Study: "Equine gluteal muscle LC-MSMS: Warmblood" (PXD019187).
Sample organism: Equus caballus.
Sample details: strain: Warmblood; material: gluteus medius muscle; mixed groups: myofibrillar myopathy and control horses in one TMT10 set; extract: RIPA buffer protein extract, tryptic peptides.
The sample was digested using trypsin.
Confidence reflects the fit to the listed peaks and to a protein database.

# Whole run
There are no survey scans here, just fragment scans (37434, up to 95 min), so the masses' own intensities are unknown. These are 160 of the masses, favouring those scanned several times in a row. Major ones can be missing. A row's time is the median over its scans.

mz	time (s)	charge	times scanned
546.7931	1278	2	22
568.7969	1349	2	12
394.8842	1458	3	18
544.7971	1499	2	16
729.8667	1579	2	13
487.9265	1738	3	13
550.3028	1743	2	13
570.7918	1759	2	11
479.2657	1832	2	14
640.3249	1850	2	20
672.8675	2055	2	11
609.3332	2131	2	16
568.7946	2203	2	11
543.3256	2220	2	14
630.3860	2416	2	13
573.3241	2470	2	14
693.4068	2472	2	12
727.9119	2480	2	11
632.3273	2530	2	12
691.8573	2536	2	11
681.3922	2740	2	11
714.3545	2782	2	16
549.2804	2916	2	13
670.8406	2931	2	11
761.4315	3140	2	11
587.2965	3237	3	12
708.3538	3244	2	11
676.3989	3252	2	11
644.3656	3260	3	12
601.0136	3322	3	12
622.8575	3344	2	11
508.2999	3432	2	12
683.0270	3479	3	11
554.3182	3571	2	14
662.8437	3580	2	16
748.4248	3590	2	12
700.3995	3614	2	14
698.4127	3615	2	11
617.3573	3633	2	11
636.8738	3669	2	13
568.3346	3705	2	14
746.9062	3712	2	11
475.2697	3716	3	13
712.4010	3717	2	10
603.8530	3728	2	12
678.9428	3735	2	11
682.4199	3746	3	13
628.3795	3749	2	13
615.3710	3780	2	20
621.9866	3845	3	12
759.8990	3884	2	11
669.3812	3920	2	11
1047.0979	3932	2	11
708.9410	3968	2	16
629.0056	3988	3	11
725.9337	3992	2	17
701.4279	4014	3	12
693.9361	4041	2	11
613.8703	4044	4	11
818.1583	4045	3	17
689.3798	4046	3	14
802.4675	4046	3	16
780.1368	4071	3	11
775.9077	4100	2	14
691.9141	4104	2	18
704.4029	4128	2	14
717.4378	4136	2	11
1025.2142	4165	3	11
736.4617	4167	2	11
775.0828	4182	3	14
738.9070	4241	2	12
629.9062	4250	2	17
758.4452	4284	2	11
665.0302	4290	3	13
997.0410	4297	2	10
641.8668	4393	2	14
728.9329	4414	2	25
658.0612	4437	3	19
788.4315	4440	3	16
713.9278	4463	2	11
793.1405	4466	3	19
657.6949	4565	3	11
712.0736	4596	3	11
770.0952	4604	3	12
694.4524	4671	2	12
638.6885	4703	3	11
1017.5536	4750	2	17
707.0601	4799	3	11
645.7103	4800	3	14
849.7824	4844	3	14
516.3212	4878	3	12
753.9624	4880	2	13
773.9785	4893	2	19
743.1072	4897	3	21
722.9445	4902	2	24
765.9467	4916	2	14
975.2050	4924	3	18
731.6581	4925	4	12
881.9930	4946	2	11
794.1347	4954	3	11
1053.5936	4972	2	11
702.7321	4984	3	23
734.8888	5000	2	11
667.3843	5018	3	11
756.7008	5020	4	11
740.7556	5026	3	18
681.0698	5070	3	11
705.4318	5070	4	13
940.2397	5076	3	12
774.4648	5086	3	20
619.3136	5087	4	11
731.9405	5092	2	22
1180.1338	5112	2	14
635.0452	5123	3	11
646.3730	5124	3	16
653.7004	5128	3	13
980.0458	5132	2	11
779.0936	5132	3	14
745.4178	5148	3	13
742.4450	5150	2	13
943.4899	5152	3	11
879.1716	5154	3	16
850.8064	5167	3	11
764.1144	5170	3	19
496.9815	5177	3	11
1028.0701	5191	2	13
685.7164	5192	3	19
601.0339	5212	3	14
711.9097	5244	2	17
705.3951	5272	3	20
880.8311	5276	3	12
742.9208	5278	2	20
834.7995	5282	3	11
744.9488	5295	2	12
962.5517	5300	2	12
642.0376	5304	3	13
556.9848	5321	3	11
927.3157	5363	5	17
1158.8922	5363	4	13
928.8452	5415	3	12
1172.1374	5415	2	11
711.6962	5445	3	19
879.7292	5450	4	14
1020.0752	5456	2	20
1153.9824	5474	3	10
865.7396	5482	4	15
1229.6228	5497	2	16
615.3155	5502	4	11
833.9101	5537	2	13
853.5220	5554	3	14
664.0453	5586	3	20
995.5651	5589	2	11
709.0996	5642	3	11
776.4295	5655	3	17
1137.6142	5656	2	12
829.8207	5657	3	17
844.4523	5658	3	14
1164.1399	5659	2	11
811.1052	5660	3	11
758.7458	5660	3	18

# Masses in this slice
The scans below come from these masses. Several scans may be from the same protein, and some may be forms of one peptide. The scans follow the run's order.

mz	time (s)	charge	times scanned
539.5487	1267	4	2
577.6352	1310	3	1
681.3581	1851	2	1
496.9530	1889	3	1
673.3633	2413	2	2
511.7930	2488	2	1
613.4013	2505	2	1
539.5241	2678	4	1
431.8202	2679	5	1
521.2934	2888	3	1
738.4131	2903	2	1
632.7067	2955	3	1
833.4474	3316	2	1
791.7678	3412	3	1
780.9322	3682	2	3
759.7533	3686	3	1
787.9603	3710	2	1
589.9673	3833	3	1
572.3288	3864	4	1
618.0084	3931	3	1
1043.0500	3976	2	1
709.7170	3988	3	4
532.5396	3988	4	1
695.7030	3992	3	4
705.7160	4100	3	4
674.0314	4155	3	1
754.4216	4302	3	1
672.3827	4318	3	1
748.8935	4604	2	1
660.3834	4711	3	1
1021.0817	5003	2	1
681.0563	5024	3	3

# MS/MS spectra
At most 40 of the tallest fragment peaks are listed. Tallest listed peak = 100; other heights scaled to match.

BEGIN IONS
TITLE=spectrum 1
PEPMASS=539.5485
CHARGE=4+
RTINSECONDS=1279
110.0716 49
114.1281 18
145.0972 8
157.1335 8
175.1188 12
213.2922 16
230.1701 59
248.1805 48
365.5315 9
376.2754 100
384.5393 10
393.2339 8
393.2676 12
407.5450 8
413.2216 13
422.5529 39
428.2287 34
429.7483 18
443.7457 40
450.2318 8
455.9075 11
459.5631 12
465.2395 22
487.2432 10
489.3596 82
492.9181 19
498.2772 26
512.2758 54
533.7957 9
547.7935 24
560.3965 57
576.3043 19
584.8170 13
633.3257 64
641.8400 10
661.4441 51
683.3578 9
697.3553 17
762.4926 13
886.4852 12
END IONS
Shortlist:
* (tmt)-ERPHHHAGNQTTALK(tmt) | 0.99
Source protein: Nebulin (NEB, F6U1P4)
Matched peaks:
mz,ion
110.0716,imm. H
230.1701,whole tag
365.5315,b7 3+
376.2754,y1
384.5393,b8 3+
422.5529,b9 3+
443.7457,b5 2+
465.2395,b10 3+
489.3596,y2
512.2758,b6 2+
547.7935,b7 2+
560.3965,y3
576.3043,b8 2+
633.3257,b9 2+
661.4441,y4
697.3553,b10 2+
762.4926,y5
886.4852,b5

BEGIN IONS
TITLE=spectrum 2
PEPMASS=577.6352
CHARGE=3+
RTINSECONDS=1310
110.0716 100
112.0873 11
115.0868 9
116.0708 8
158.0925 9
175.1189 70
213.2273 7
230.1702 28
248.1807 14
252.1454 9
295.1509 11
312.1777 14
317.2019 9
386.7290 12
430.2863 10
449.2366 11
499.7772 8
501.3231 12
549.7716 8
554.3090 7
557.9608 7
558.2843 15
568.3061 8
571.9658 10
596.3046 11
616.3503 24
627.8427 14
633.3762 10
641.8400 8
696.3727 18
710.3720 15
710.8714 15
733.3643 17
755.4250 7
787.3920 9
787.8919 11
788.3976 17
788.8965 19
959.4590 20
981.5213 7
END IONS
Shortlist:
* (tmt)-SIADRPEHFHHR | 0.99
Source protein: Nebulin (NEB, F6U1P4)
Matched peaks:
mz,ion
110.0716,imm. H
112.0873,imm. R-NH3
158.0925,y1-NH3
175.1189,y1
230.1702,whole tag
295.1509,y2-NH3
312.1777,y2
317.2019,b1
386.7290,b5 2+
430.2863,b2
449.2366,y3
499.7772,b7 2+
501.3231,b3
549.7716,y8-NH3 2+
558.2843,y8 2+
568.3061,b8 2+
571.9658,parent-NH3 3+
596.3046,y4
616.3503,b4
641.8400,b9 2+
710.3720,b10 2+
710.8714,b10 2+ isotope
733.3643,y5
755.4250,b5-NH3
959.4590,y7
981.5213,b7-NH3

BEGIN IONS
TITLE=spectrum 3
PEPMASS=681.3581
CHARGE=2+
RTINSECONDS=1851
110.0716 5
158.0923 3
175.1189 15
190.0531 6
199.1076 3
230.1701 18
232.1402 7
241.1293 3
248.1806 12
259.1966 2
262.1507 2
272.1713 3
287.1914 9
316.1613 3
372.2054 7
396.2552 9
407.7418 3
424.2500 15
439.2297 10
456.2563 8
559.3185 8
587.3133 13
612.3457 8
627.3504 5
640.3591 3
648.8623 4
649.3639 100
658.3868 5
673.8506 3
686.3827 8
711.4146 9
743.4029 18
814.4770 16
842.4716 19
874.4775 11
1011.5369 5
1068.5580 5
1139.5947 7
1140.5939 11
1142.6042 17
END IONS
Shortlist:
* (tmt)-GHYVGVPTM(ox)R | 0.99
Source protein: Nebulin (NEB, F6U1P4)
Matched peaks:
mz,ion
110.0716,imm. H
158.0923,y1-NH3
175.1189,y1
230.1701,whole tag
259.1966,a1
287.1914,b1
372.2054,b5 2+
396.2552,a2
424.2500,b2
456.2563,y4-CH4SO
559.3185,a3
587.3133,b3
612.3457,y6-CH4SO
649.3639,parent-CH4SO 2+
658.3868,a4
686.3827,b4
711.4146,y7-CH4SO
743.4029,b5
814.4770,a6
842.4716,b6
874.4775,y8-CH4SO
1011.5369,y9-CH4SO

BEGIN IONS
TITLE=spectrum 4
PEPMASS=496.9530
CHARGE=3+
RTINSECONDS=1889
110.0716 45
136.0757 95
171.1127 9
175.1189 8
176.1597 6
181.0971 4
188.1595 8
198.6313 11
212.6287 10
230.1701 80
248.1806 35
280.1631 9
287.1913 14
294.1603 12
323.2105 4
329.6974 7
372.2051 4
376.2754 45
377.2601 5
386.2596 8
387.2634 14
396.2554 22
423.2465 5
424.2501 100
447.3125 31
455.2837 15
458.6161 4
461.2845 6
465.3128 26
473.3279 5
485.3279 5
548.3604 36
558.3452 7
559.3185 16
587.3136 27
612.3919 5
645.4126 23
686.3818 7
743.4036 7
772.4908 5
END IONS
Shortlist:
* (tmt)-GHYVGTPTAK(tmt) | 0.99
Source protein: Nebulin (NEB, F6U1P4)
Matched peaks:
mz,ion
110.0716,imm. H
136.0757,imm. Y
212.6287,b2 2+
230.1701,whole tag
287.1913,b1
294.1603,b3 2+
323.2105,y4 2+
372.2051,b5 2+
376.2754,y1
396.2554,a2
424.2501,b2
447.3125,y2
548.3604,y3
559.3185,a3
587.3136,b3
645.4126,y4
686.3818,b4
743.4036,b5

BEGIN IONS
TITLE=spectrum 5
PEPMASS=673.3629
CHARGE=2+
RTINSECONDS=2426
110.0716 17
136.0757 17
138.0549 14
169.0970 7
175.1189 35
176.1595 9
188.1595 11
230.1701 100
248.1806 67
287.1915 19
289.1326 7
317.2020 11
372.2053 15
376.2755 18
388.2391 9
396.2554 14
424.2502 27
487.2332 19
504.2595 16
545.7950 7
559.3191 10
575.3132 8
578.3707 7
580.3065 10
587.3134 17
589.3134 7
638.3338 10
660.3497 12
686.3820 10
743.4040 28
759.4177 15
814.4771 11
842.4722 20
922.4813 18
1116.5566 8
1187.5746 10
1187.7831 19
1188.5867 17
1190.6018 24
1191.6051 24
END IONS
Compared with scan 3, the neutral mass is about 15.99 Da lighter. Recurring here: that scan's b1, b2, b3, b4, b5, b5 2+, b6 and y1.
Shortlist:
* (tmt)-GHYVGVPTMR | 0.99
Source protein: Nebulin (NEB, F6U1P4)
Matched peaks:
mz,ion
110.0716,imm. H
136.0757,imm. Y
175.1189,y1
230.1701,whole tag
287.1915,b1
289.1326,y2-NH3
372.2053,b5 2+
396.2554,a2
424.2502,b2
487.2332,y4-NH3
504.2595,y4
559.3191,a3
587.3134,b3
660.3497,y6
686.3820,b4
743.4040,b5
759.4177,y7
814.4771,a6
842.4722,b6
922.4813,y8

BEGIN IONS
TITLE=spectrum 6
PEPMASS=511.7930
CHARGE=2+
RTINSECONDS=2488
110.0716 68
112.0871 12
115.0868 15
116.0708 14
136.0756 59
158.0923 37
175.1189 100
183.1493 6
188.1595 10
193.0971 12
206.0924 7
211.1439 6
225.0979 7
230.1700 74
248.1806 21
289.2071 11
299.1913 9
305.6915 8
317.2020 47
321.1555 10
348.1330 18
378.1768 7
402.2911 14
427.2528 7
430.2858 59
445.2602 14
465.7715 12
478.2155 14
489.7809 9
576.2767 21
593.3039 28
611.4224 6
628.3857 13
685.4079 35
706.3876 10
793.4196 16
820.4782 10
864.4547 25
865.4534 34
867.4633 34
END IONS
Shortlist:
* (tmt)-SLPTGYR | 0.99
Source protein: Nebulin (NEB, F6U1P4)
Matched peaks:
mz,ion
112.0871,imm. R-NH3
136.0756,imm. Y
158.0923,y1-NH3
175.1189,y1
183.1493,LP-CO internal
211.1439,LP internal
230.1700,whole tag
289.2071,a1
317.2020,b1
321.1555,y2-NH3
378.1768,y3-NH3
402.2911,a2
430.2858,b2
576.2767,y5-NH3
593.3039,y5
628.3857,b4
685.4079,b5
706.3876,y6

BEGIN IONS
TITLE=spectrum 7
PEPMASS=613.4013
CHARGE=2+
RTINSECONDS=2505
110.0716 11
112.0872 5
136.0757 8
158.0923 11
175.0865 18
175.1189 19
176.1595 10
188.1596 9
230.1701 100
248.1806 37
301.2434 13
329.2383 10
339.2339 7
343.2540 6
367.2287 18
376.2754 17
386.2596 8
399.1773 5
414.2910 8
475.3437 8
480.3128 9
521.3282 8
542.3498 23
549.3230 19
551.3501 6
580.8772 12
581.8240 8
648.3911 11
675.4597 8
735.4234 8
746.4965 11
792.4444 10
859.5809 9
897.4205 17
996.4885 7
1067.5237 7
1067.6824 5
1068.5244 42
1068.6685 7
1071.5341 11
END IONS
Shortlist:
* (tmt)-HLASIVK(tmt) | 0.99
Source protein: Nebulin (NEB, F6U1P4)
Matched peaks:
mz,ion
110.0716,imm. H
230.1701,whole tag
339.2339,a1
367.2287,b1
376.2754,y1
475.3437,y2
480.3128,b2
551.3501,b3
675.4597,y4
746.4965,y5
859.5809,y6

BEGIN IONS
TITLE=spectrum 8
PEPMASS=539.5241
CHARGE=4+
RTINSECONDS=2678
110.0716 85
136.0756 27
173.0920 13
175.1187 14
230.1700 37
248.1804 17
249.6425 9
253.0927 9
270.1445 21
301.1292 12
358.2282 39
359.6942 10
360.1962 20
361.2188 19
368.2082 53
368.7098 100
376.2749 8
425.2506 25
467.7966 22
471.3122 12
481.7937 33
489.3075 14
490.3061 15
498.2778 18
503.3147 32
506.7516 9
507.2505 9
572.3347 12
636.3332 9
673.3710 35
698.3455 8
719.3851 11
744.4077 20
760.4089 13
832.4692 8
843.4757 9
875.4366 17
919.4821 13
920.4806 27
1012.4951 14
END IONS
Shortlist:
* (tmt)-QLSDAVYHHDYVHSVR | 0.99
Source protein: Nebulin (NEB, F6U1P4)
Matched peaks:
mz,ion
110.0716,imm. H
136.0756,imm. Y
175.1187,y1
230.1700,whole tag
249.6425,y4 2+
358.2282,b1
361.2188,y3
471.3122,b2
498.2778,y4
506.7516,y8 2+
507.2505,y8 2+ isotope
673.3710,b4
698.3455,b10 2+
744.4077,b5
760.4089,y6
843.4757,b6
875.4366,y7
1012.4951,y8

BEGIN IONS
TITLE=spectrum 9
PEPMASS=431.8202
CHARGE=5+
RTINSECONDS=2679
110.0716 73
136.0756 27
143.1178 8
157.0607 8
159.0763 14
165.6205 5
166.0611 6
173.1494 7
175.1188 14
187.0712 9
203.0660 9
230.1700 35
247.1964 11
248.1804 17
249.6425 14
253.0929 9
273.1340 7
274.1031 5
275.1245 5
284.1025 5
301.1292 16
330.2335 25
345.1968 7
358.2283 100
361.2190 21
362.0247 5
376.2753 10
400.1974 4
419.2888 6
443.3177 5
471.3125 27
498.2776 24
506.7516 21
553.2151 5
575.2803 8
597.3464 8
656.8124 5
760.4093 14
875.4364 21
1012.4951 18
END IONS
The same neutral mass as scan 8, at another charge and at about the same time. Recurring here: scan 8's y1, y3, y4, y4 2+, y6, y7, y8 and y8 2+.
Shortlist:
* (tmt)-QLSDAVYHHDYVHSVR | 0.99
Source protein: Nebulin (NEB, F6U1P4)
Matched peaks:
mz,ion
110.0716,imm. H
136.0756,imm. Y
159.0763,DA-CO internal
175.1188,y1
187.0712,DA internal
203.0660,SD internal
230.1700,whole tag
249.6425,y4 2+
253.0929,HD internal
273.1340,YH-CO internal
274.1031,SDA internal
275.1245,HH internal
301.1292,YH internal
330.2335,a1
358.2283,b1
361.2190,y3
400.1974,VYH internal
443.3177,a2
471.3125,b2
498.2776,y4
506.7516,y8 2+
553.2151,YHHD internal
575.2803,y9 2+
597.3464,y5
656.8124,y10 2+
760.4093,y6
875.4364,y7
1012.4951,y8

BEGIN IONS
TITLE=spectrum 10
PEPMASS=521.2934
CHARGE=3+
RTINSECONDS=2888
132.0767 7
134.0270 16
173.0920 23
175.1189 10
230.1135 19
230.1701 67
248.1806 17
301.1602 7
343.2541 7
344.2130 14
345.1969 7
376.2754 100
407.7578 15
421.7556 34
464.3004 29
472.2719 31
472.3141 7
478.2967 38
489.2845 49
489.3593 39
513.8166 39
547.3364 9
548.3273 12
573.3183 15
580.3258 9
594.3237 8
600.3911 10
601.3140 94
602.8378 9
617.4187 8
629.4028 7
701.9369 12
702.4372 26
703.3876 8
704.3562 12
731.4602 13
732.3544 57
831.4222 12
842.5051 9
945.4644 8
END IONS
Shortlist:
* (tmt)-NQEMVNQIK(tmt) | 0.99
Source protein: Nebulin (NEB, F6U1P4)
Matched peaks:
mz,ion
230.1701,whole tag
344.2130,b1
376.2754,y1
472.2719,b2
489.3593,y2
573.3183,a3
600.3911,y3-NH3
601.3140,b3
617.4187,y3
704.3562,a4
731.4602,y4
732.3544,b4
831.4222,b5
945.4644,b6

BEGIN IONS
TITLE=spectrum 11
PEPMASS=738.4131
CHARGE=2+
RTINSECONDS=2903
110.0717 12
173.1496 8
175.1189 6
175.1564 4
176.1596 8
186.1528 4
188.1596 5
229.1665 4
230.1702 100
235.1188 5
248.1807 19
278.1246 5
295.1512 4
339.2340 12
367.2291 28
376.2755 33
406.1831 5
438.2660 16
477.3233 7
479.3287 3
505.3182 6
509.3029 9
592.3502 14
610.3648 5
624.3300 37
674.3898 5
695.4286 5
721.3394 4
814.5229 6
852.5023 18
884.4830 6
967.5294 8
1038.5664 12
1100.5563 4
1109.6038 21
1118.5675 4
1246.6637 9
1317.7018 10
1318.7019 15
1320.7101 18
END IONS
Shortlist:
* (tmt)-HAADIFSEK(tmt) | 0.99
Source protein: Nebulin (NEB, F6U1P4)
Matched peaks:
mz,ion
110.0717,imm. H
230.1702,whole tag
339.2340,a1
367.2291,b1
376.2755,y1
438.2660,b2
505.3182,y2
509.3029,b3
592.3502,y3
624.3300,b4
852.5023,y5
884.4830,b6
967.5294,y6
1038.5664,y7
1100.5563,b8
1109.6038,y8

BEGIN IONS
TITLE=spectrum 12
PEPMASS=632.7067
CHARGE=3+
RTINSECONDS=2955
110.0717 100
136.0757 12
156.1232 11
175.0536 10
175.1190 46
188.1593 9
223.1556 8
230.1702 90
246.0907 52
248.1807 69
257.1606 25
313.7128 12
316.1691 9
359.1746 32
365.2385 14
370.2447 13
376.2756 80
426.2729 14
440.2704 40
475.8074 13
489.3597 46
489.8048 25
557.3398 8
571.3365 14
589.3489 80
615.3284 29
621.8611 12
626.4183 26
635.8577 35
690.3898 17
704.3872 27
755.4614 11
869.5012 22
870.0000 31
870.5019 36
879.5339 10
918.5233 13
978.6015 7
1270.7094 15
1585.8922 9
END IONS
Shortlist:
* (tmt)-YK(tmt)EVYEHIK(tmt) | 0.99
Source protein: Nebulin (NEB, F6U1P4)
Matched peaks:
mz,ion
110.0717,imm. H
136.0757,imm. Y
230.1702,whole tag
313.7128,y3 2+
365.2385,a1
376.2756,y1
440.2704,b3 2+
489.3597,y2
489.8048,b4 2+
571.3365,b5 2+
626.4183,y3
635.8577,b6 2+
704.3872,b7 2+
755.4614,y4
879.5339,b3
918.5233,y5
978.6015,b4
1270.7094,b6

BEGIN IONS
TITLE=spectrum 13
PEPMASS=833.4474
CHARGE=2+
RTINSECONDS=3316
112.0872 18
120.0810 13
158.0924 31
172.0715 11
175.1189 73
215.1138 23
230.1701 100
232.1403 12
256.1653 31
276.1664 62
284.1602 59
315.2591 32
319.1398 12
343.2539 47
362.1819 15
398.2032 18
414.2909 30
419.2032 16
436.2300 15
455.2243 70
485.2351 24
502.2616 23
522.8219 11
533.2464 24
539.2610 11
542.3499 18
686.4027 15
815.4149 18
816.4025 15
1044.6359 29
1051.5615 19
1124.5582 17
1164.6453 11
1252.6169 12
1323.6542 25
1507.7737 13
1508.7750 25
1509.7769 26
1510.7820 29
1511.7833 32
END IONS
Shortlist:
* (tmt)-LAQGSYTTLPETR | 0.99
Source protein: Nebulin (NEB, F6U1P4)
Matched peaks:
mz,ion
112.0872,imm. R-NH3
158.0924,y1-NH3
175.1189,y1
230.1701,whole tag
276.1664,y2
315.2591,a1
343.2539,b1
414.2909,b2
485.2351,y4-NH3
502.2616,y4
542.3499,b3
686.4027,b5
1051.5615,b8
1124.5582,y10
1164.6453,b9
1252.6169,y11
1323.6542,y12

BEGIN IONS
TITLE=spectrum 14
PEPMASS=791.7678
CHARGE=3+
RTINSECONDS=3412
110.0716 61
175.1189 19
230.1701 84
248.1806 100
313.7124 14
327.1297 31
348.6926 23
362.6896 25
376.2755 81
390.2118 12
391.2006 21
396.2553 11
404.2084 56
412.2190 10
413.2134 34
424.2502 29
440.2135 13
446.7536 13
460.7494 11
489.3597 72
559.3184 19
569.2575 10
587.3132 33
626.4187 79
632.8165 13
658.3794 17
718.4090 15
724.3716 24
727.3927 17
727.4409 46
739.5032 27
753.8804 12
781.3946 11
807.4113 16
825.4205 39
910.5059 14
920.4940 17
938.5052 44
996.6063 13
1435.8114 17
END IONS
Shortlist:
* (tmt)-GHYHTIPDNLEQLHLK(tmt) | 0.99
Source protein: Nebulin (NEB, F6U1P4)
Matched peaks:
mz,ion
110.0716,imm. H
230.1701,whole tag
313.7124,y3 2+
327.1297,PDN internal
362.6896,b4 2+
376.2755,y1
396.2553,a2
404.2084,b5-H2O 2+
413.2134,b5 2+
424.2502,b2
440.2135,IPDN internal
460.7494,b6-H2O 2+
489.3597,y2
559.3184,a3
569.2575,PDNLE internal
587.3132,b3
626.4187,y3
632.8165,b9 2+
718.4090,y10 2+
724.3716,b4
739.5032,y4
753.8804,b11 2+
807.4113,b5-H2O
825.4205,b5
910.5059,a6
920.4940,b6-H2O
938.5052,b6
996.6063,y6
1435.8114,y10

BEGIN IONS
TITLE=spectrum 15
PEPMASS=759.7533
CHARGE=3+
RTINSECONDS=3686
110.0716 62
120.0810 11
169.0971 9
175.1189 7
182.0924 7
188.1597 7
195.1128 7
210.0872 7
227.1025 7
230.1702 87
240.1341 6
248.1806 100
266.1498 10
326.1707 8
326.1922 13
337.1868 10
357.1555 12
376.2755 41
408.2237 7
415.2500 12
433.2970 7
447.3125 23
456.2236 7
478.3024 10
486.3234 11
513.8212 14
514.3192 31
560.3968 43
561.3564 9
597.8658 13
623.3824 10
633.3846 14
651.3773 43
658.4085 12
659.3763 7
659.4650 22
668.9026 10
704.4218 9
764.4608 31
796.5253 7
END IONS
Shortlist:
* (tmt)-ANVHIPIDM(ox)MNHVLAK(tmt) | 0.50
* (tmt)-ANVHIPIDMM(ox)NHVLAK(tmt) | 0.45
The doubt is over which residue is modified.
Source protein: Nebulin (NEB, F6U1P4)
Matched peaks for the leading candidate:
mz,ion
110.0716,imm. H
230.1702,whole tag
326.1707,PID internal
326.1922,b4 2+
376.2755,y1
415.2500,b2
447.3125,y2
486.3234,a3
514.3192,b3
560.3968,y3
623.3824,a4
651.3773,b4
659.4650,y4
764.4608,b5
796.5253,y5

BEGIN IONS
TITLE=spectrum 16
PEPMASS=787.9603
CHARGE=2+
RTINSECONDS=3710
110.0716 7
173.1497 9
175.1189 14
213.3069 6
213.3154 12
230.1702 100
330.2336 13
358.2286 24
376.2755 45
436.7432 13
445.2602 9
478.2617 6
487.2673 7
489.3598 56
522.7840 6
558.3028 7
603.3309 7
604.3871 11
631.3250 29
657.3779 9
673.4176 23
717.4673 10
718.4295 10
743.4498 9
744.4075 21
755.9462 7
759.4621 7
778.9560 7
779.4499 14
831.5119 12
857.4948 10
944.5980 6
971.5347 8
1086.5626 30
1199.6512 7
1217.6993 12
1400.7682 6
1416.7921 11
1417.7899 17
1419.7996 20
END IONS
Shortlist:
* (tmt)-QSGEILNDIK(tmt) | 0.99
Source protein: Nebulin (NEB, F6U1P4)
Matched peaks:
mz,ion
230.1702,whole tag
330.2336,a1
358.2286,b1
376.2755,y1
445.2602,b2
489.3598,y2
603.3309,a4
604.3871,y3
631.3250,b4
718.4295,y4
744.4075,b5
778.9560,parent-H2O 2+
779.4499,parent-NH3 2+
831.5119,y5
857.4948,b6
944.5980,y6
971.5347,b7
1086.5626,b8
1199.6512,b9
1217.6993,y9

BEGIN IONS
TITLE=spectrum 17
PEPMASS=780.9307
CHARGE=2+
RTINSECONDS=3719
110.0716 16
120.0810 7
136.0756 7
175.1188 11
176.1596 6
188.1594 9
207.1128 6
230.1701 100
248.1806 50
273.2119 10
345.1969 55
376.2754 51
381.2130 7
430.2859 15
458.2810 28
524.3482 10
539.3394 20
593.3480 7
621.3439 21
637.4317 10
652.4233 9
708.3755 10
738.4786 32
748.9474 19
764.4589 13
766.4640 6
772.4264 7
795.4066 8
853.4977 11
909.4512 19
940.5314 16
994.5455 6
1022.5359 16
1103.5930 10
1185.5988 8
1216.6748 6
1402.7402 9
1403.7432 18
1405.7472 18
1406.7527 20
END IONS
Shortlist:
* (tmt)-DLYSSNLYK(tmt) | 0.99
Source protein: Nebulin (NEB, F6U1P4)
Matched peaks:
mz,ion
136.0756,imm. Y
230.1701,whole tag
345.1969,b1
376.2754,y1
430.2859,a2
458.2810,b2
539.3394,y2
593.3480,a3
621.3439,b3
652.4233,y3
708.3755,b4
766.4640,y4
772.4264,parent-NH3 2+
795.4066,b5
853.4977,y5
909.4512,b6
940.5314,y6
994.5455,a7
1022.5359,b7
1103.5930,y7
1185.5988,b8
1216.6748,y8

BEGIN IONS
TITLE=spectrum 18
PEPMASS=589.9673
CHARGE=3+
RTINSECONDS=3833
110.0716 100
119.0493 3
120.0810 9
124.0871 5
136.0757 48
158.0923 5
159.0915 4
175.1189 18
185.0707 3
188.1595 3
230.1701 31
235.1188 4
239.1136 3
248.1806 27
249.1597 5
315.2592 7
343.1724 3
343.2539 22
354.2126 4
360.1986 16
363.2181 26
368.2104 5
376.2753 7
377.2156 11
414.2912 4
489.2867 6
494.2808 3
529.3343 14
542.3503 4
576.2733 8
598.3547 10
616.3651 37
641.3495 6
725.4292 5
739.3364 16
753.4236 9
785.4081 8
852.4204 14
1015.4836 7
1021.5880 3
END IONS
Shortlist:
* (tmt)-LWSHYLYTDNAR | 0.99
Source protein: Nebulin (NEB, F6U1P4)
Matched peaks:
mz,ion
110.0716,imm. H
136.0757,imm. Y
158.0923,y1-NH3
159.0915,imm. W
175.1189,y1
230.1701,whole tag
315.2592,a1
343.1724,y3-NH3
343.2539,b1
360.1986,y3
368.2104,b4-H2O 2+
377.2156,b4 2+
529.3343,b2
576.2733,y5
598.3547,b3-H2O
616.3651,b3
725.4292,a4
739.3364,y6
753.4236,b4
852.4204,y7
1015.4836,y8

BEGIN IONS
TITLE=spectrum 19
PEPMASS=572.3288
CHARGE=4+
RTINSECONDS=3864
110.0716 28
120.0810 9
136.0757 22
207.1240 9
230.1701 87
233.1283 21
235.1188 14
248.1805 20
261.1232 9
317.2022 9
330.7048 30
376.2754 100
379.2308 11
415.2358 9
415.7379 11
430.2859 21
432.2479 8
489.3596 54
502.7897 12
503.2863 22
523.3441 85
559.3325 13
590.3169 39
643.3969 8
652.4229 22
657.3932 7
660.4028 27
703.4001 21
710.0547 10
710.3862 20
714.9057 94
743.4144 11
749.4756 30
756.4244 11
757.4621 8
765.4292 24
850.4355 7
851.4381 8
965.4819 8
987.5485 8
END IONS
Shortlist:
* (tmt)-SLPTGYRLPVDTPHFK(tmt) | 0.99
Source protein: Nebulin (NEB, F6U1P4)
Matched peaks:
mz,ion
110.0716,imm. H
120.0810,imm. F
136.0757,imm. Y
207.1240,PH-CO internal
230.1701,whole tag
235.1188,PH internal
317.2022,b1
330.7048,y3 2+
376.2754,y1
379.2308,y4 2+
430.2859,b2
502.7897,b7 2+
523.3441,y2
559.3325,b8 2+
657.3932,b10 2+
660.4028,y3
714.9057,b11 2+
756.4244,b12-H2O 2+
757.4621,y4
765.4292,b12 2+
987.5485,b7-NH3
Likely interfering peptide: (tmt)-MAASIM(ox)NPYIK(tmt), charge 3, m/z 571.65; its peaks: b2 432.2479, y2 489.3596, b3 503.2863, b4 590.3169, y3 652.4229, b5 703.4001, y4 749.4756, b6 850.4355

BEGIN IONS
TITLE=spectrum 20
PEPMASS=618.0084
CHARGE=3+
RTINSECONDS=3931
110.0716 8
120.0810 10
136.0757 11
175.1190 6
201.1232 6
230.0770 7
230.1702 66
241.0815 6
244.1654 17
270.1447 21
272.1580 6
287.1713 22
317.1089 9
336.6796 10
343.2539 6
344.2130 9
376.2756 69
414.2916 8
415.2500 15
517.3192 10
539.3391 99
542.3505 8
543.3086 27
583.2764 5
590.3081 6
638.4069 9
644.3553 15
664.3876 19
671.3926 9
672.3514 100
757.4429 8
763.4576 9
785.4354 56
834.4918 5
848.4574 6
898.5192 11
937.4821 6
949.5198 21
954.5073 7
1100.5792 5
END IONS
Shortlist:
* (tmt)-NAQEILSDNVYK(tmt) | 0.99
Source protein: Nebulin (NEB, F6U1P4)
Matched peaks:
mz,ion
136.0757,imm. Y
201.1232,LS internal
230.0770,DN internal
230.1702,whole tag
317.1089,SDN internal
344.2130,b1
376.2756,y1
415.2500,b2
539.3391,y2
543.3086,b3
638.4069,y3
644.3553,a4
672.3514,b4
757.4429,a5
785.4354,b5
898.5192,b6
937.4821,y6-NH3
954.5073,y6
1100.5792,b8

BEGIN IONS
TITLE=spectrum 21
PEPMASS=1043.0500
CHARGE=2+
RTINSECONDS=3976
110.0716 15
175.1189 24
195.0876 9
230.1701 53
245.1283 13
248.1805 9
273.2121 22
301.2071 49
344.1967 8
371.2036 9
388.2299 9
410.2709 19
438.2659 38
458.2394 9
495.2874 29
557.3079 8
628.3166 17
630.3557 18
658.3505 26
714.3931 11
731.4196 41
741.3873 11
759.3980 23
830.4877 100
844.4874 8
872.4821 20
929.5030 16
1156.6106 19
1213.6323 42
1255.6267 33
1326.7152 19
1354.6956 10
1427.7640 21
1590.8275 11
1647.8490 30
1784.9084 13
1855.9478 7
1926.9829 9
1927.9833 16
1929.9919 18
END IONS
Shortlist:
* (tmt)-AHGYTLGPNDVPFVNVR | 0.99
Source protein: Nebulin (NEB, F6U1P4)
Matched peaks:
mz,ion
110.0716,imm. H
175.1189,y1
195.0876,HG internal
230.1701,whole tag
245.1283,PF internal
273.2121,a1
301.2071,b1
344.1967,VPF internal
371.2036,y3-NH3
388.2299,y3
410.2709,a2
438.2659,b2
458.2394,PFVN internal
495.2874,b3
557.3079,PFVNV internal
628.3166,b10 2+
630.3557,a4
658.3505,b4
731.4196,y6
741.3873,b5-H2O
759.3980,b5
830.4877,y7
844.4874,a6
872.4821,b6
929.5030,b7
1156.6106,y10
1213.6323,y11
1255.6267,b10
1326.7152,y12
1354.6956,b11
1427.7640,y13
1590.8275,y14
1647.8490,y15
1784.9084,y16

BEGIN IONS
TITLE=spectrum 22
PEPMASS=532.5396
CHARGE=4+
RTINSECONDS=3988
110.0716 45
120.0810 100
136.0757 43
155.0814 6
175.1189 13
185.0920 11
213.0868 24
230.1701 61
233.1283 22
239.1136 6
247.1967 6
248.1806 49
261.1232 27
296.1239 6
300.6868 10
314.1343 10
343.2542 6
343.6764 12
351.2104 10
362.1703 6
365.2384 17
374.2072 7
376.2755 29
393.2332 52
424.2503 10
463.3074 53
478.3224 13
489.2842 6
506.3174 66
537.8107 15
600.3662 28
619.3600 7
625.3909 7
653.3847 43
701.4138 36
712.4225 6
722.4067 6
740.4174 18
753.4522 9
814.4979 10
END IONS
Shortlist:
* (tmt)-YIFSPDTPYITHSK(tmt) | 0.99
Source protein: Nebulin (NEB, F6U1P4)
Matched peaks:
mz,ion
110.0716,imm. H
120.0810,imm. F
136.0757,imm. Y
185.0920,SP internal
213.0868,PD internal
230.1701,whole tag
233.1283,PY-CO internal
239.1136,TH internal
261.1232,PY internal
296.1239,PDT-H2O internal
300.6868,y3 2+
314.1343,PDT internal
351.2104,y4 2+
362.1703,TPY internal
365.2384,a1
374.2072,PYI internal
376.2755,y1
393.2332,b1
463.3074,y2
478.3224,a2
489.2842,y6 2+
506.3174,b2
537.8107,y7 2+
600.3662,y3
625.3909,a3
653.3847,b3
701.4138,y4
712.4225,a4
722.4067,b4-H2O
740.4174,b4
814.4979,y5

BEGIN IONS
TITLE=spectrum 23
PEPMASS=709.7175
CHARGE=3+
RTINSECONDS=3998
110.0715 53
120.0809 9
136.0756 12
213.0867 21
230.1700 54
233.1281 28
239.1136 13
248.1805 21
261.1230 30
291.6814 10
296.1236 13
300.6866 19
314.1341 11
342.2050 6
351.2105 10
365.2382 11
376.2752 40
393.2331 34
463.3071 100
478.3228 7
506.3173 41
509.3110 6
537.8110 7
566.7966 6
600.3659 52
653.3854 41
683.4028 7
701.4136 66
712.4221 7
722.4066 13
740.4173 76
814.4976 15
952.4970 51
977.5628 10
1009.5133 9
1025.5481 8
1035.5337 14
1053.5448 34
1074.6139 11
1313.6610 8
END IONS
Same neutral mass as scan 22, at another charge and at about the same time. The peaks in common include scan 22's y1, y2, y3, y3 2+, y4, y4 2+, y5 and y7 2+.
Shortlist:
* (tmt)-YIFSPDTPYITHSK(tmt) | 0.99
Source protein: Nebulin (NEB, F6U1P4)
Matched peaks:
mz,ion
110.0715,imm. H
120.0809,imm. F
136.0756,imm. Y
213.0867,PD internal
230.1700,whole tag
233.1281,PY-CO internal
239.1136,TH internal
261.1230,PY internal
291.6814,y3-H2O 2+
296.1236,PDT-H2O internal
300.6866,y3 2+
314.1341,PDT internal
342.2050,y4-H2O 2+
351.2105,y4 2+
365.2382,a1
376.2752,y1
393.2331,b1
463.3071,y2
478.3228,a2
506.3173,b2
537.8110,y7 2+
600.3659,y3
653.3854,b3
683.4028,y4-H2O
701.4136,y4
712.4221,a4
722.4066,b4-H2O
740.4173,b4
814.4976,y5
952.4970,b6
977.5628,y6
1025.5481,a7
1035.5337,b7-H2O
1053.5448,b7
1074.6139,y7
1313.6610,b9

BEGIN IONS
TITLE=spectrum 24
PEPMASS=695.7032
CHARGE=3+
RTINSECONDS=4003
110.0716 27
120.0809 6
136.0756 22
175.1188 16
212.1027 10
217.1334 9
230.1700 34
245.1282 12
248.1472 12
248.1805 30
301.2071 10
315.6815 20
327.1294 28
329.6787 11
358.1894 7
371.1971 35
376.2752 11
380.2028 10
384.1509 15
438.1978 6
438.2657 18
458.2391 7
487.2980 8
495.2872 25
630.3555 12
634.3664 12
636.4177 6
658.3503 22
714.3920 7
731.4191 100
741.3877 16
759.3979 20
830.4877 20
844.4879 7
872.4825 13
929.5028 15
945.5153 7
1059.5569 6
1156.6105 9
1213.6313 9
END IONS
Same neutral mass as scan 21, at another charge and at about the same time. Recurring here: scan 21's b5, b6, b7, y1, y6, y7, y10 and y11.
Shortlist:
* (tmt)-AHGYTLGPNDVPFVNVR | 0.99
Source protein: Nebulin (NEB, F6U1P4)
Matched peaks:
mz,ion
110.0716,imm. H
120.0809,imm. F
136.0756,imm. Y
175.1188,y1
212.1027,PN internal
217.1334,PF-CO internal
230.1700,whole tag
245.1282,PF internal
248.1472,b3 2+
301.2071,b1
327.1294,PND internal
329.6787,b4 2+
380.2028,b5 2+
384.1509,GPND internal
438.2657,b2
458.2391,PFVN internal
487.2980,y4
495.2872,b3
630.3555,a4
634.3664,y5
658.3503,b4
714.3920,y13 2+
731.4191,y6
741.3877,b5-H2O
759.3979,b5
830.4877,y7
844.4879,a6
872.4825,b6
929.5028,b7
945.5153,y8
1059.5569,y9
1156.6105,y10
1213.6313,y11

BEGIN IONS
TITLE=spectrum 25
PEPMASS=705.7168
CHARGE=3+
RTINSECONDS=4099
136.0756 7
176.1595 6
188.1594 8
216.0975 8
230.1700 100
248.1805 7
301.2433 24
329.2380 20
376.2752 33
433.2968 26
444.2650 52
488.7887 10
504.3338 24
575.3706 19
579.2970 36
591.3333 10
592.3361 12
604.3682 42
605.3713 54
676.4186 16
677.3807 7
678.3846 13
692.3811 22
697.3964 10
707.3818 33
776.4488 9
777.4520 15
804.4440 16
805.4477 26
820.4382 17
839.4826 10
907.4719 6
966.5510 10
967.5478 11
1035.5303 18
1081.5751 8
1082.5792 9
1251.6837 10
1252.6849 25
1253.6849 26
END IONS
Shortlist:
* (tmt)-AYDLQSQIQYTAAGK(tmt) | 0.99
Source protein: Nebulin (NEB, F6U1P4)
Matched peaks:
mz,ion
136.0756,imm. Y
230.1700,whole tag
376.2752,y1
433.2968,y2
504.3338,y3
575.3706,y4
579.2970,b3
676.4186,y5
692.3811,b4
820.4382,b5
839.4826,y6
907.4719,b6
967.5478,y7
1035.5303,b7

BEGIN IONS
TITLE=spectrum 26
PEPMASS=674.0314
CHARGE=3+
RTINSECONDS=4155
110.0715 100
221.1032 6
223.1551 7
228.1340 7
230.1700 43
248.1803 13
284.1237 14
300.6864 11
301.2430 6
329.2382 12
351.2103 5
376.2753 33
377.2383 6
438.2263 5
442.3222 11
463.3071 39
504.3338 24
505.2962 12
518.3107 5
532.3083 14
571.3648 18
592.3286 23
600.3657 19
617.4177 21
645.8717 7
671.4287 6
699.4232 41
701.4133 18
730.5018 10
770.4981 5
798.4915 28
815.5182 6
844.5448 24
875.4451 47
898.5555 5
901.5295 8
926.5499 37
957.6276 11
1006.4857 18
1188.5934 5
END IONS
Shortlist:
* (tmt)-FQSPADMLSITHSK(tmt) | 0.99
Source protein: Nebulin (NEB, F6U1P4)
Matched peaks:
mz,ion
110.0715,imm. H
223.1551,y2-H2O 2+
230.1700,whole tag
284.1237,PAD internal
300.6864,y3 2+
351.2103,y4 2+
376.2753,y1
377.2383,b1
463.3071,y2
505.2962,b2
592.3286,b3
600.3657,y3
701.4133,y4
875.4451,b6
901.5295,y6
1006.4857,b7
1188.5934,b9-H2O
Likely interfering peptide: (tmt)-VIEQVQHINLLQK(tmt), charge 3, m/z 674.08; its peaks: b2 442.3222, y2 504.3338, b3 571.3648, y3 617.4177, b4 699.4232, y4 730.5018, b5 798.4915, y5 844.5448, b6 926.5499, y6 957.6276

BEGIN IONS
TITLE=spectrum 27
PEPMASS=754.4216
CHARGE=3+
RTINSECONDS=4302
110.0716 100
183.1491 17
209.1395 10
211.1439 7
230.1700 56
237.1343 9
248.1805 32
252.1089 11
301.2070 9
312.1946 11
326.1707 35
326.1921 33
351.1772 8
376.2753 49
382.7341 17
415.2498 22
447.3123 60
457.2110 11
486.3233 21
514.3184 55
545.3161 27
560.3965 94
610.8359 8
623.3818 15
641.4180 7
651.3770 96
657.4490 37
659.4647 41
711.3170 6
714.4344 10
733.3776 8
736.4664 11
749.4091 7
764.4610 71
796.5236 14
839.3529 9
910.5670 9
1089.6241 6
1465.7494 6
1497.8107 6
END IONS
Shortlist:
* (tmt)-ANVHIPIDMMNHVLAK(tmt) | 0.99
Source protein: Nebulin (NEB, F6U1P4)
Matched peaks:
mz,ion
110.0716,imm. H
183.1491,IP-CO internal
209.1395,VH-CO internal
211.1439,IP internal
230.1700,whole tag
237.1343,VH internal
252.1089,NH internal
301.2070,b1
326.1707,PID internal
326.1921,b4 2+
351.1772,NVH internal
376.2753,y1
382.7341,b5 2+
415.2498,b2
447.3123,y2
457.2110,PIDM internal
486.3233,a3
514.3184,b3
545.3161,b8 2+
560.3965,y3
610.8359,b9 2+
623.3818,a4
651.3770,b4
659.4647,y4
733.3776,b11 2+
736.4664,a5
749.4091,y11 2+
764.4610,b5
796.5236,y5
910.5670,y6
1089.6241,b8
1465.7494,b11
1497.8107,y11

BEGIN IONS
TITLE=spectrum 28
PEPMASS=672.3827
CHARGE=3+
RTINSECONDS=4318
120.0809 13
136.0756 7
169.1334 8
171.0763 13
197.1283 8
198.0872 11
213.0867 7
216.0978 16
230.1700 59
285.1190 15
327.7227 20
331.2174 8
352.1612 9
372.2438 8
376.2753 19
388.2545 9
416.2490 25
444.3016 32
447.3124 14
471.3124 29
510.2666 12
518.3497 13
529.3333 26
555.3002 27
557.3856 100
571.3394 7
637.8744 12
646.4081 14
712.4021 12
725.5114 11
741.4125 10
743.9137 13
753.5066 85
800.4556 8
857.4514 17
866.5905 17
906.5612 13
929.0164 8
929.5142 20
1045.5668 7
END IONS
Shortlist:
* (tmt)-WIPDRPDFIQAAK(tmt) | 0.99
Source protein: Nebulin (NEB, F6U1P4)
Matched peaks:
mz,ion
120.0809,imm. F
230.1700,whole tag
376.2753,y1
388.2545,a1
416.2490,b1
447.3124,y2
518.3497,y3
529.3333,b2
555.3002,b7 2+
637.8744,y9 2+
646.4081,y4
741.4125,b4
743.9137,y11 2+
800.4556,y12 2+
906.5612,y6

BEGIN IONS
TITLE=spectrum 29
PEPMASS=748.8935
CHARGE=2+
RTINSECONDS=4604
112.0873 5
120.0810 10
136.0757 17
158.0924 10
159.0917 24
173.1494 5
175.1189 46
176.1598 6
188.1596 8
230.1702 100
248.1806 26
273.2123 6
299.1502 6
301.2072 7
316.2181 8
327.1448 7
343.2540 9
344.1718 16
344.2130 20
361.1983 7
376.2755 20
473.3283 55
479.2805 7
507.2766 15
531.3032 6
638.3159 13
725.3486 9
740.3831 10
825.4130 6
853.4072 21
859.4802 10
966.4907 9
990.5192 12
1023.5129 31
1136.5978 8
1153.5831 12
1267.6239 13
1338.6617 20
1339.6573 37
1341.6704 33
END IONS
Shortlist:
* (tmt)-NYMSQLGIWR | 0.99
Source protein: Nebulin (NEB, F6U1P4)
Matched peaks:
mz,ion
112.0873,imm. R-NH3
136.0757,imm. Y
158.0924,y1-NH3
159.0917,imm. W
175.1189,y1
230.1702,whole tag
316.2181,a1
344.1718,y2-NH3
344.2130,b1
361.1983,y2
479.2805,a2
507.2766,b2
531.3032,y4
638.3159,b3
725.3486,b4
740.3831,parent-NH3 2+
825.4130,a5
853.4072,b5
859.4802,y7
966.4907,b6
990.5192,y8
1023.5129,b7
1136.5978,b8
1153.5831,y9

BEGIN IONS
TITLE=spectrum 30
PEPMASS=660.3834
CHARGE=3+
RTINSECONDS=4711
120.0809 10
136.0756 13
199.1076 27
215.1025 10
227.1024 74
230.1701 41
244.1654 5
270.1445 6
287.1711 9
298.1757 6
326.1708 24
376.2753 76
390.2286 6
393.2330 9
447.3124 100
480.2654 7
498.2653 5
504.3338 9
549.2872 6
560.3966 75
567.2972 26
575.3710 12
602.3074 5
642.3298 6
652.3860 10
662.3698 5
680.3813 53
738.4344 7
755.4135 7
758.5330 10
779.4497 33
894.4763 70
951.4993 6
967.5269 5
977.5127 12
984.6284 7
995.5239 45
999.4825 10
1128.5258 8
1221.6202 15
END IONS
Shortlist:
* (tmt)-YSSIVDTPEVVLAK(tmt) | 0.99
Source protein: Nebulin (NEB, F6U1P4)
Matched peaks:
mz,ion
136.0756,imm. Y
199.1076,TP internal
215.1025,VD internal
227.1024,PE internal
230.1701,whole tag
326.1708,PEV internal
376.2753,y1
393.2330,b1
447.3124,y2
480.2654,b2
549.2872,b3-H2O
560.3966,y3
567.2972,b3
652.3860,a4
662.3698,b4-H2O
680.3813,b4
758.5330,y5
779.4497,b5
894.4763,b6
967.5269,a7
977.5127,b7-H2O
984.6284,y7
995.5239,b7
1221.6202,b9

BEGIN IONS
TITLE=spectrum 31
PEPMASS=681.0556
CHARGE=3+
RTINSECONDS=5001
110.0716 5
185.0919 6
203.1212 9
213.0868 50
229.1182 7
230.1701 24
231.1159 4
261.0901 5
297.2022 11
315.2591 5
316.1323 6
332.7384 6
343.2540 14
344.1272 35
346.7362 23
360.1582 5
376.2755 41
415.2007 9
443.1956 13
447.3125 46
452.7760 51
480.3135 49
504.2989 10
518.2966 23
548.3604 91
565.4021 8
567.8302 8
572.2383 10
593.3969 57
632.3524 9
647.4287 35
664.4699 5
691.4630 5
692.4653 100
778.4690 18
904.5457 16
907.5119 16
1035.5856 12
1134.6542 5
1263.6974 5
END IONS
Shortlist:
* (tmt)-IHIVPDMVEMVTAK(tmt) | 0.99
Source protein: Nebulin (NEB, F6U1P4)
Matched peaks:
mz,ion
110.0716,imm. H
185.0919,PD-CO internal
203.1212,MV-CO internal
213.0868,PD internal
229.1182,VE internal
230.1701,whole tag
231.1159,MV internal
261.0901,EM internal
297.2022,b3 2+
315.2591,a1
343.2540,b1
344.1272,PDM internal
346.7362,b4 2+
360.1582,MVE internal
376.2755,y1
443.1956,VPDM internal
447.3125,y2
452.7760,b6 2+
480.3135,b2
518.2966,b7 2+
548.3604,y3
565.4021,a3
567.8302,b8 2+
572.2383,PDMVE internal
593.3969,b3
632.3524,b9 2+
647.4287,y4
664.4699,a4
692.4653,b4
778.4690,y5
904.5457,b6
907.5119,y6
1035.5856,b7
1134.6542,b8
1263.6974,b9

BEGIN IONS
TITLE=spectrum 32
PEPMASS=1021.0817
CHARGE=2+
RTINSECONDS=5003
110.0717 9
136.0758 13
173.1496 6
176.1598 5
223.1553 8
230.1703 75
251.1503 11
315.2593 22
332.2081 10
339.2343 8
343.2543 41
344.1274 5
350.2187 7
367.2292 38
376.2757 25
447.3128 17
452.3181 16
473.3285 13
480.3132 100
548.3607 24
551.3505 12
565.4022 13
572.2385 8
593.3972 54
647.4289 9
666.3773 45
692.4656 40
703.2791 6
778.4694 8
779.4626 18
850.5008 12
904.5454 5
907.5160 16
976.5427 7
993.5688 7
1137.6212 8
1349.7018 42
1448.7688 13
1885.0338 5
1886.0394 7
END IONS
The same neutral mass as scan 31, at another charge and at about the same time. The peaks in common include scan 31's b4, b6, y1, y2, y3, y4, y5 and y6.
Shortlist:
* (tmt)-IHIVPDMVEMVTAK(tmt) | 0.99
Source protein: Nebulin (NEB, F6U1P4)
Matched peaks:
mz,ion
110.0717,imm. H
223.1553,HI-CO internal
230.1703,whole tag
251.1503,HI internal
315.2593,a1
343.2543,b1
344.1274,PDM internal
350.2187,HIV internal
376.2757,y1
447.3128,y2
452.3181,a2
480.3132,b2
548.3607,y3
565.4022,a3
572.2385,PDMVE internal
593.3972,b3
647.4289,y4
692.4656,b4
703.2791,PDMVEM internal
778.4694,y5
904.5454,b6
907.5160,y6
1137.6212,y8
1349.7018,y10
1448.7688,y11

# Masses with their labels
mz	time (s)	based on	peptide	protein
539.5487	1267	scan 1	(tmt)-ERPHHHAGNQTTALK(tmt)	NEB
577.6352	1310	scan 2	(tmt)-SIADRPEHFHHR	NEB
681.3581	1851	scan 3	(tmt)-GHYVGVPTM(ox)R	NEB
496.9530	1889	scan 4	(tmt)-GHYVGTPTAK(tmt)	NEB
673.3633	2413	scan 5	(tmt)-GHYVGVPTMR	NEB
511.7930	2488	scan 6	(tmt)-SLPTGYR	NEB
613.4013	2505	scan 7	(tmt)-HLASIVK(tmt)	NEB
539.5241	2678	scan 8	(tmt)-QLSDAVYHHDYVHSVR	NEB
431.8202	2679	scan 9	(tmt)-QLSDAVYHHDYVHSVR	NEB
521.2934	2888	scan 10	(tmt)-NQEMVNQIK(tmt)	NEB
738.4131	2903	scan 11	(tmt)-HAADIFSEK(tmt)	NEB
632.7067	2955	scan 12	(tmt)-YK(tmt)EVYEHIK(tmt)	NEB
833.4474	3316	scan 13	(tmt)-LAQGSYTTLPETR	NEB
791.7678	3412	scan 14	(tmt)-GHYHTIPDNLEQLHLK(tmt)	NEB
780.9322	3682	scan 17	(tmt)-DLYSSNLYK(tmt)	NEB
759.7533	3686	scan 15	(tmt)-ANVHIPIDM(ox)MNHVLAK(tmt) (site uncertain)	NEB
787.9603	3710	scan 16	(tmt)-QSGEILNDIK(tmt)	NEB
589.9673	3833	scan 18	(tmt)-LWSHYLYTDNAR	NEB
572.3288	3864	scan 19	(tmt)-SLPTGYRLPVDTPHFK(tmt)	NEB
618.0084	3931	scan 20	(tmt)-NAQEILSDNVYK(tmt)	NEB
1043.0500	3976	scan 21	(tmt)-AHGYTLGPNDVPFVNVR	NEB
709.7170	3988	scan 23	(tmt)-YIFSPDTPYITHSK(tmt)	NEB
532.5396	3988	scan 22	(tmt)-YIFSPDTPYITHSK(tmt)	NEB
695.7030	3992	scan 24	(tmt)-AHGYTLGPNDVPFVNVR	NEB
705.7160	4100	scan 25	(tmt)-AYDLQSQIQYTAAGK(tmt)	NEB
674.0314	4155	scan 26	(tmt)-FQSPADMLSITHSK(tmt)	NEB
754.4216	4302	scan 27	(tmt)-ANVHIPIDMMNHVLAK(tmt)	NEB
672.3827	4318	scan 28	(tmt)-WIPDRPDFIQAAK(tmt)	NEB
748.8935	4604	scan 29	(tmt)-NYMSQLGIWR	NEB
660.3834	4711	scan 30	(tmt)-YSSIVDTPEVVLAK(tmt)	NEB
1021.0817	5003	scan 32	(tmt)-IHIVPDMVEMVTAK(tmt)	NEB
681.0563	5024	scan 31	(tmt)-IHIVPDMVEMVTAK(tmt)	NEB

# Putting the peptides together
- Scans 1, 2, 3, 4, 5, 6, 7, 8, 9, 10, 11, 12, 13, 14, 15, 16, 17, 18, 19, 20, 21, 22, 23, 24, 25, 26, 27, 28, 29, 30, 31 and 32: 26 peptides of Nebulin (NEB, F6U1P4). These scans cover residues 4639-4652, 4742-4751, 4782-4795, 5347-5355, 5380-5389, 5469-5478, 5590-5598, 5646-5659, 5753-5768, 5800-5811, 5836-5850, 5908-5916, 5944-5950, 6000-6013, 6119-6134, 6168-6183, 6197-6222, 6332-6343, 6415-6429, 6516-6537, 6772-6784, 6872-6884 and 7088-7103 of its 8067 residues.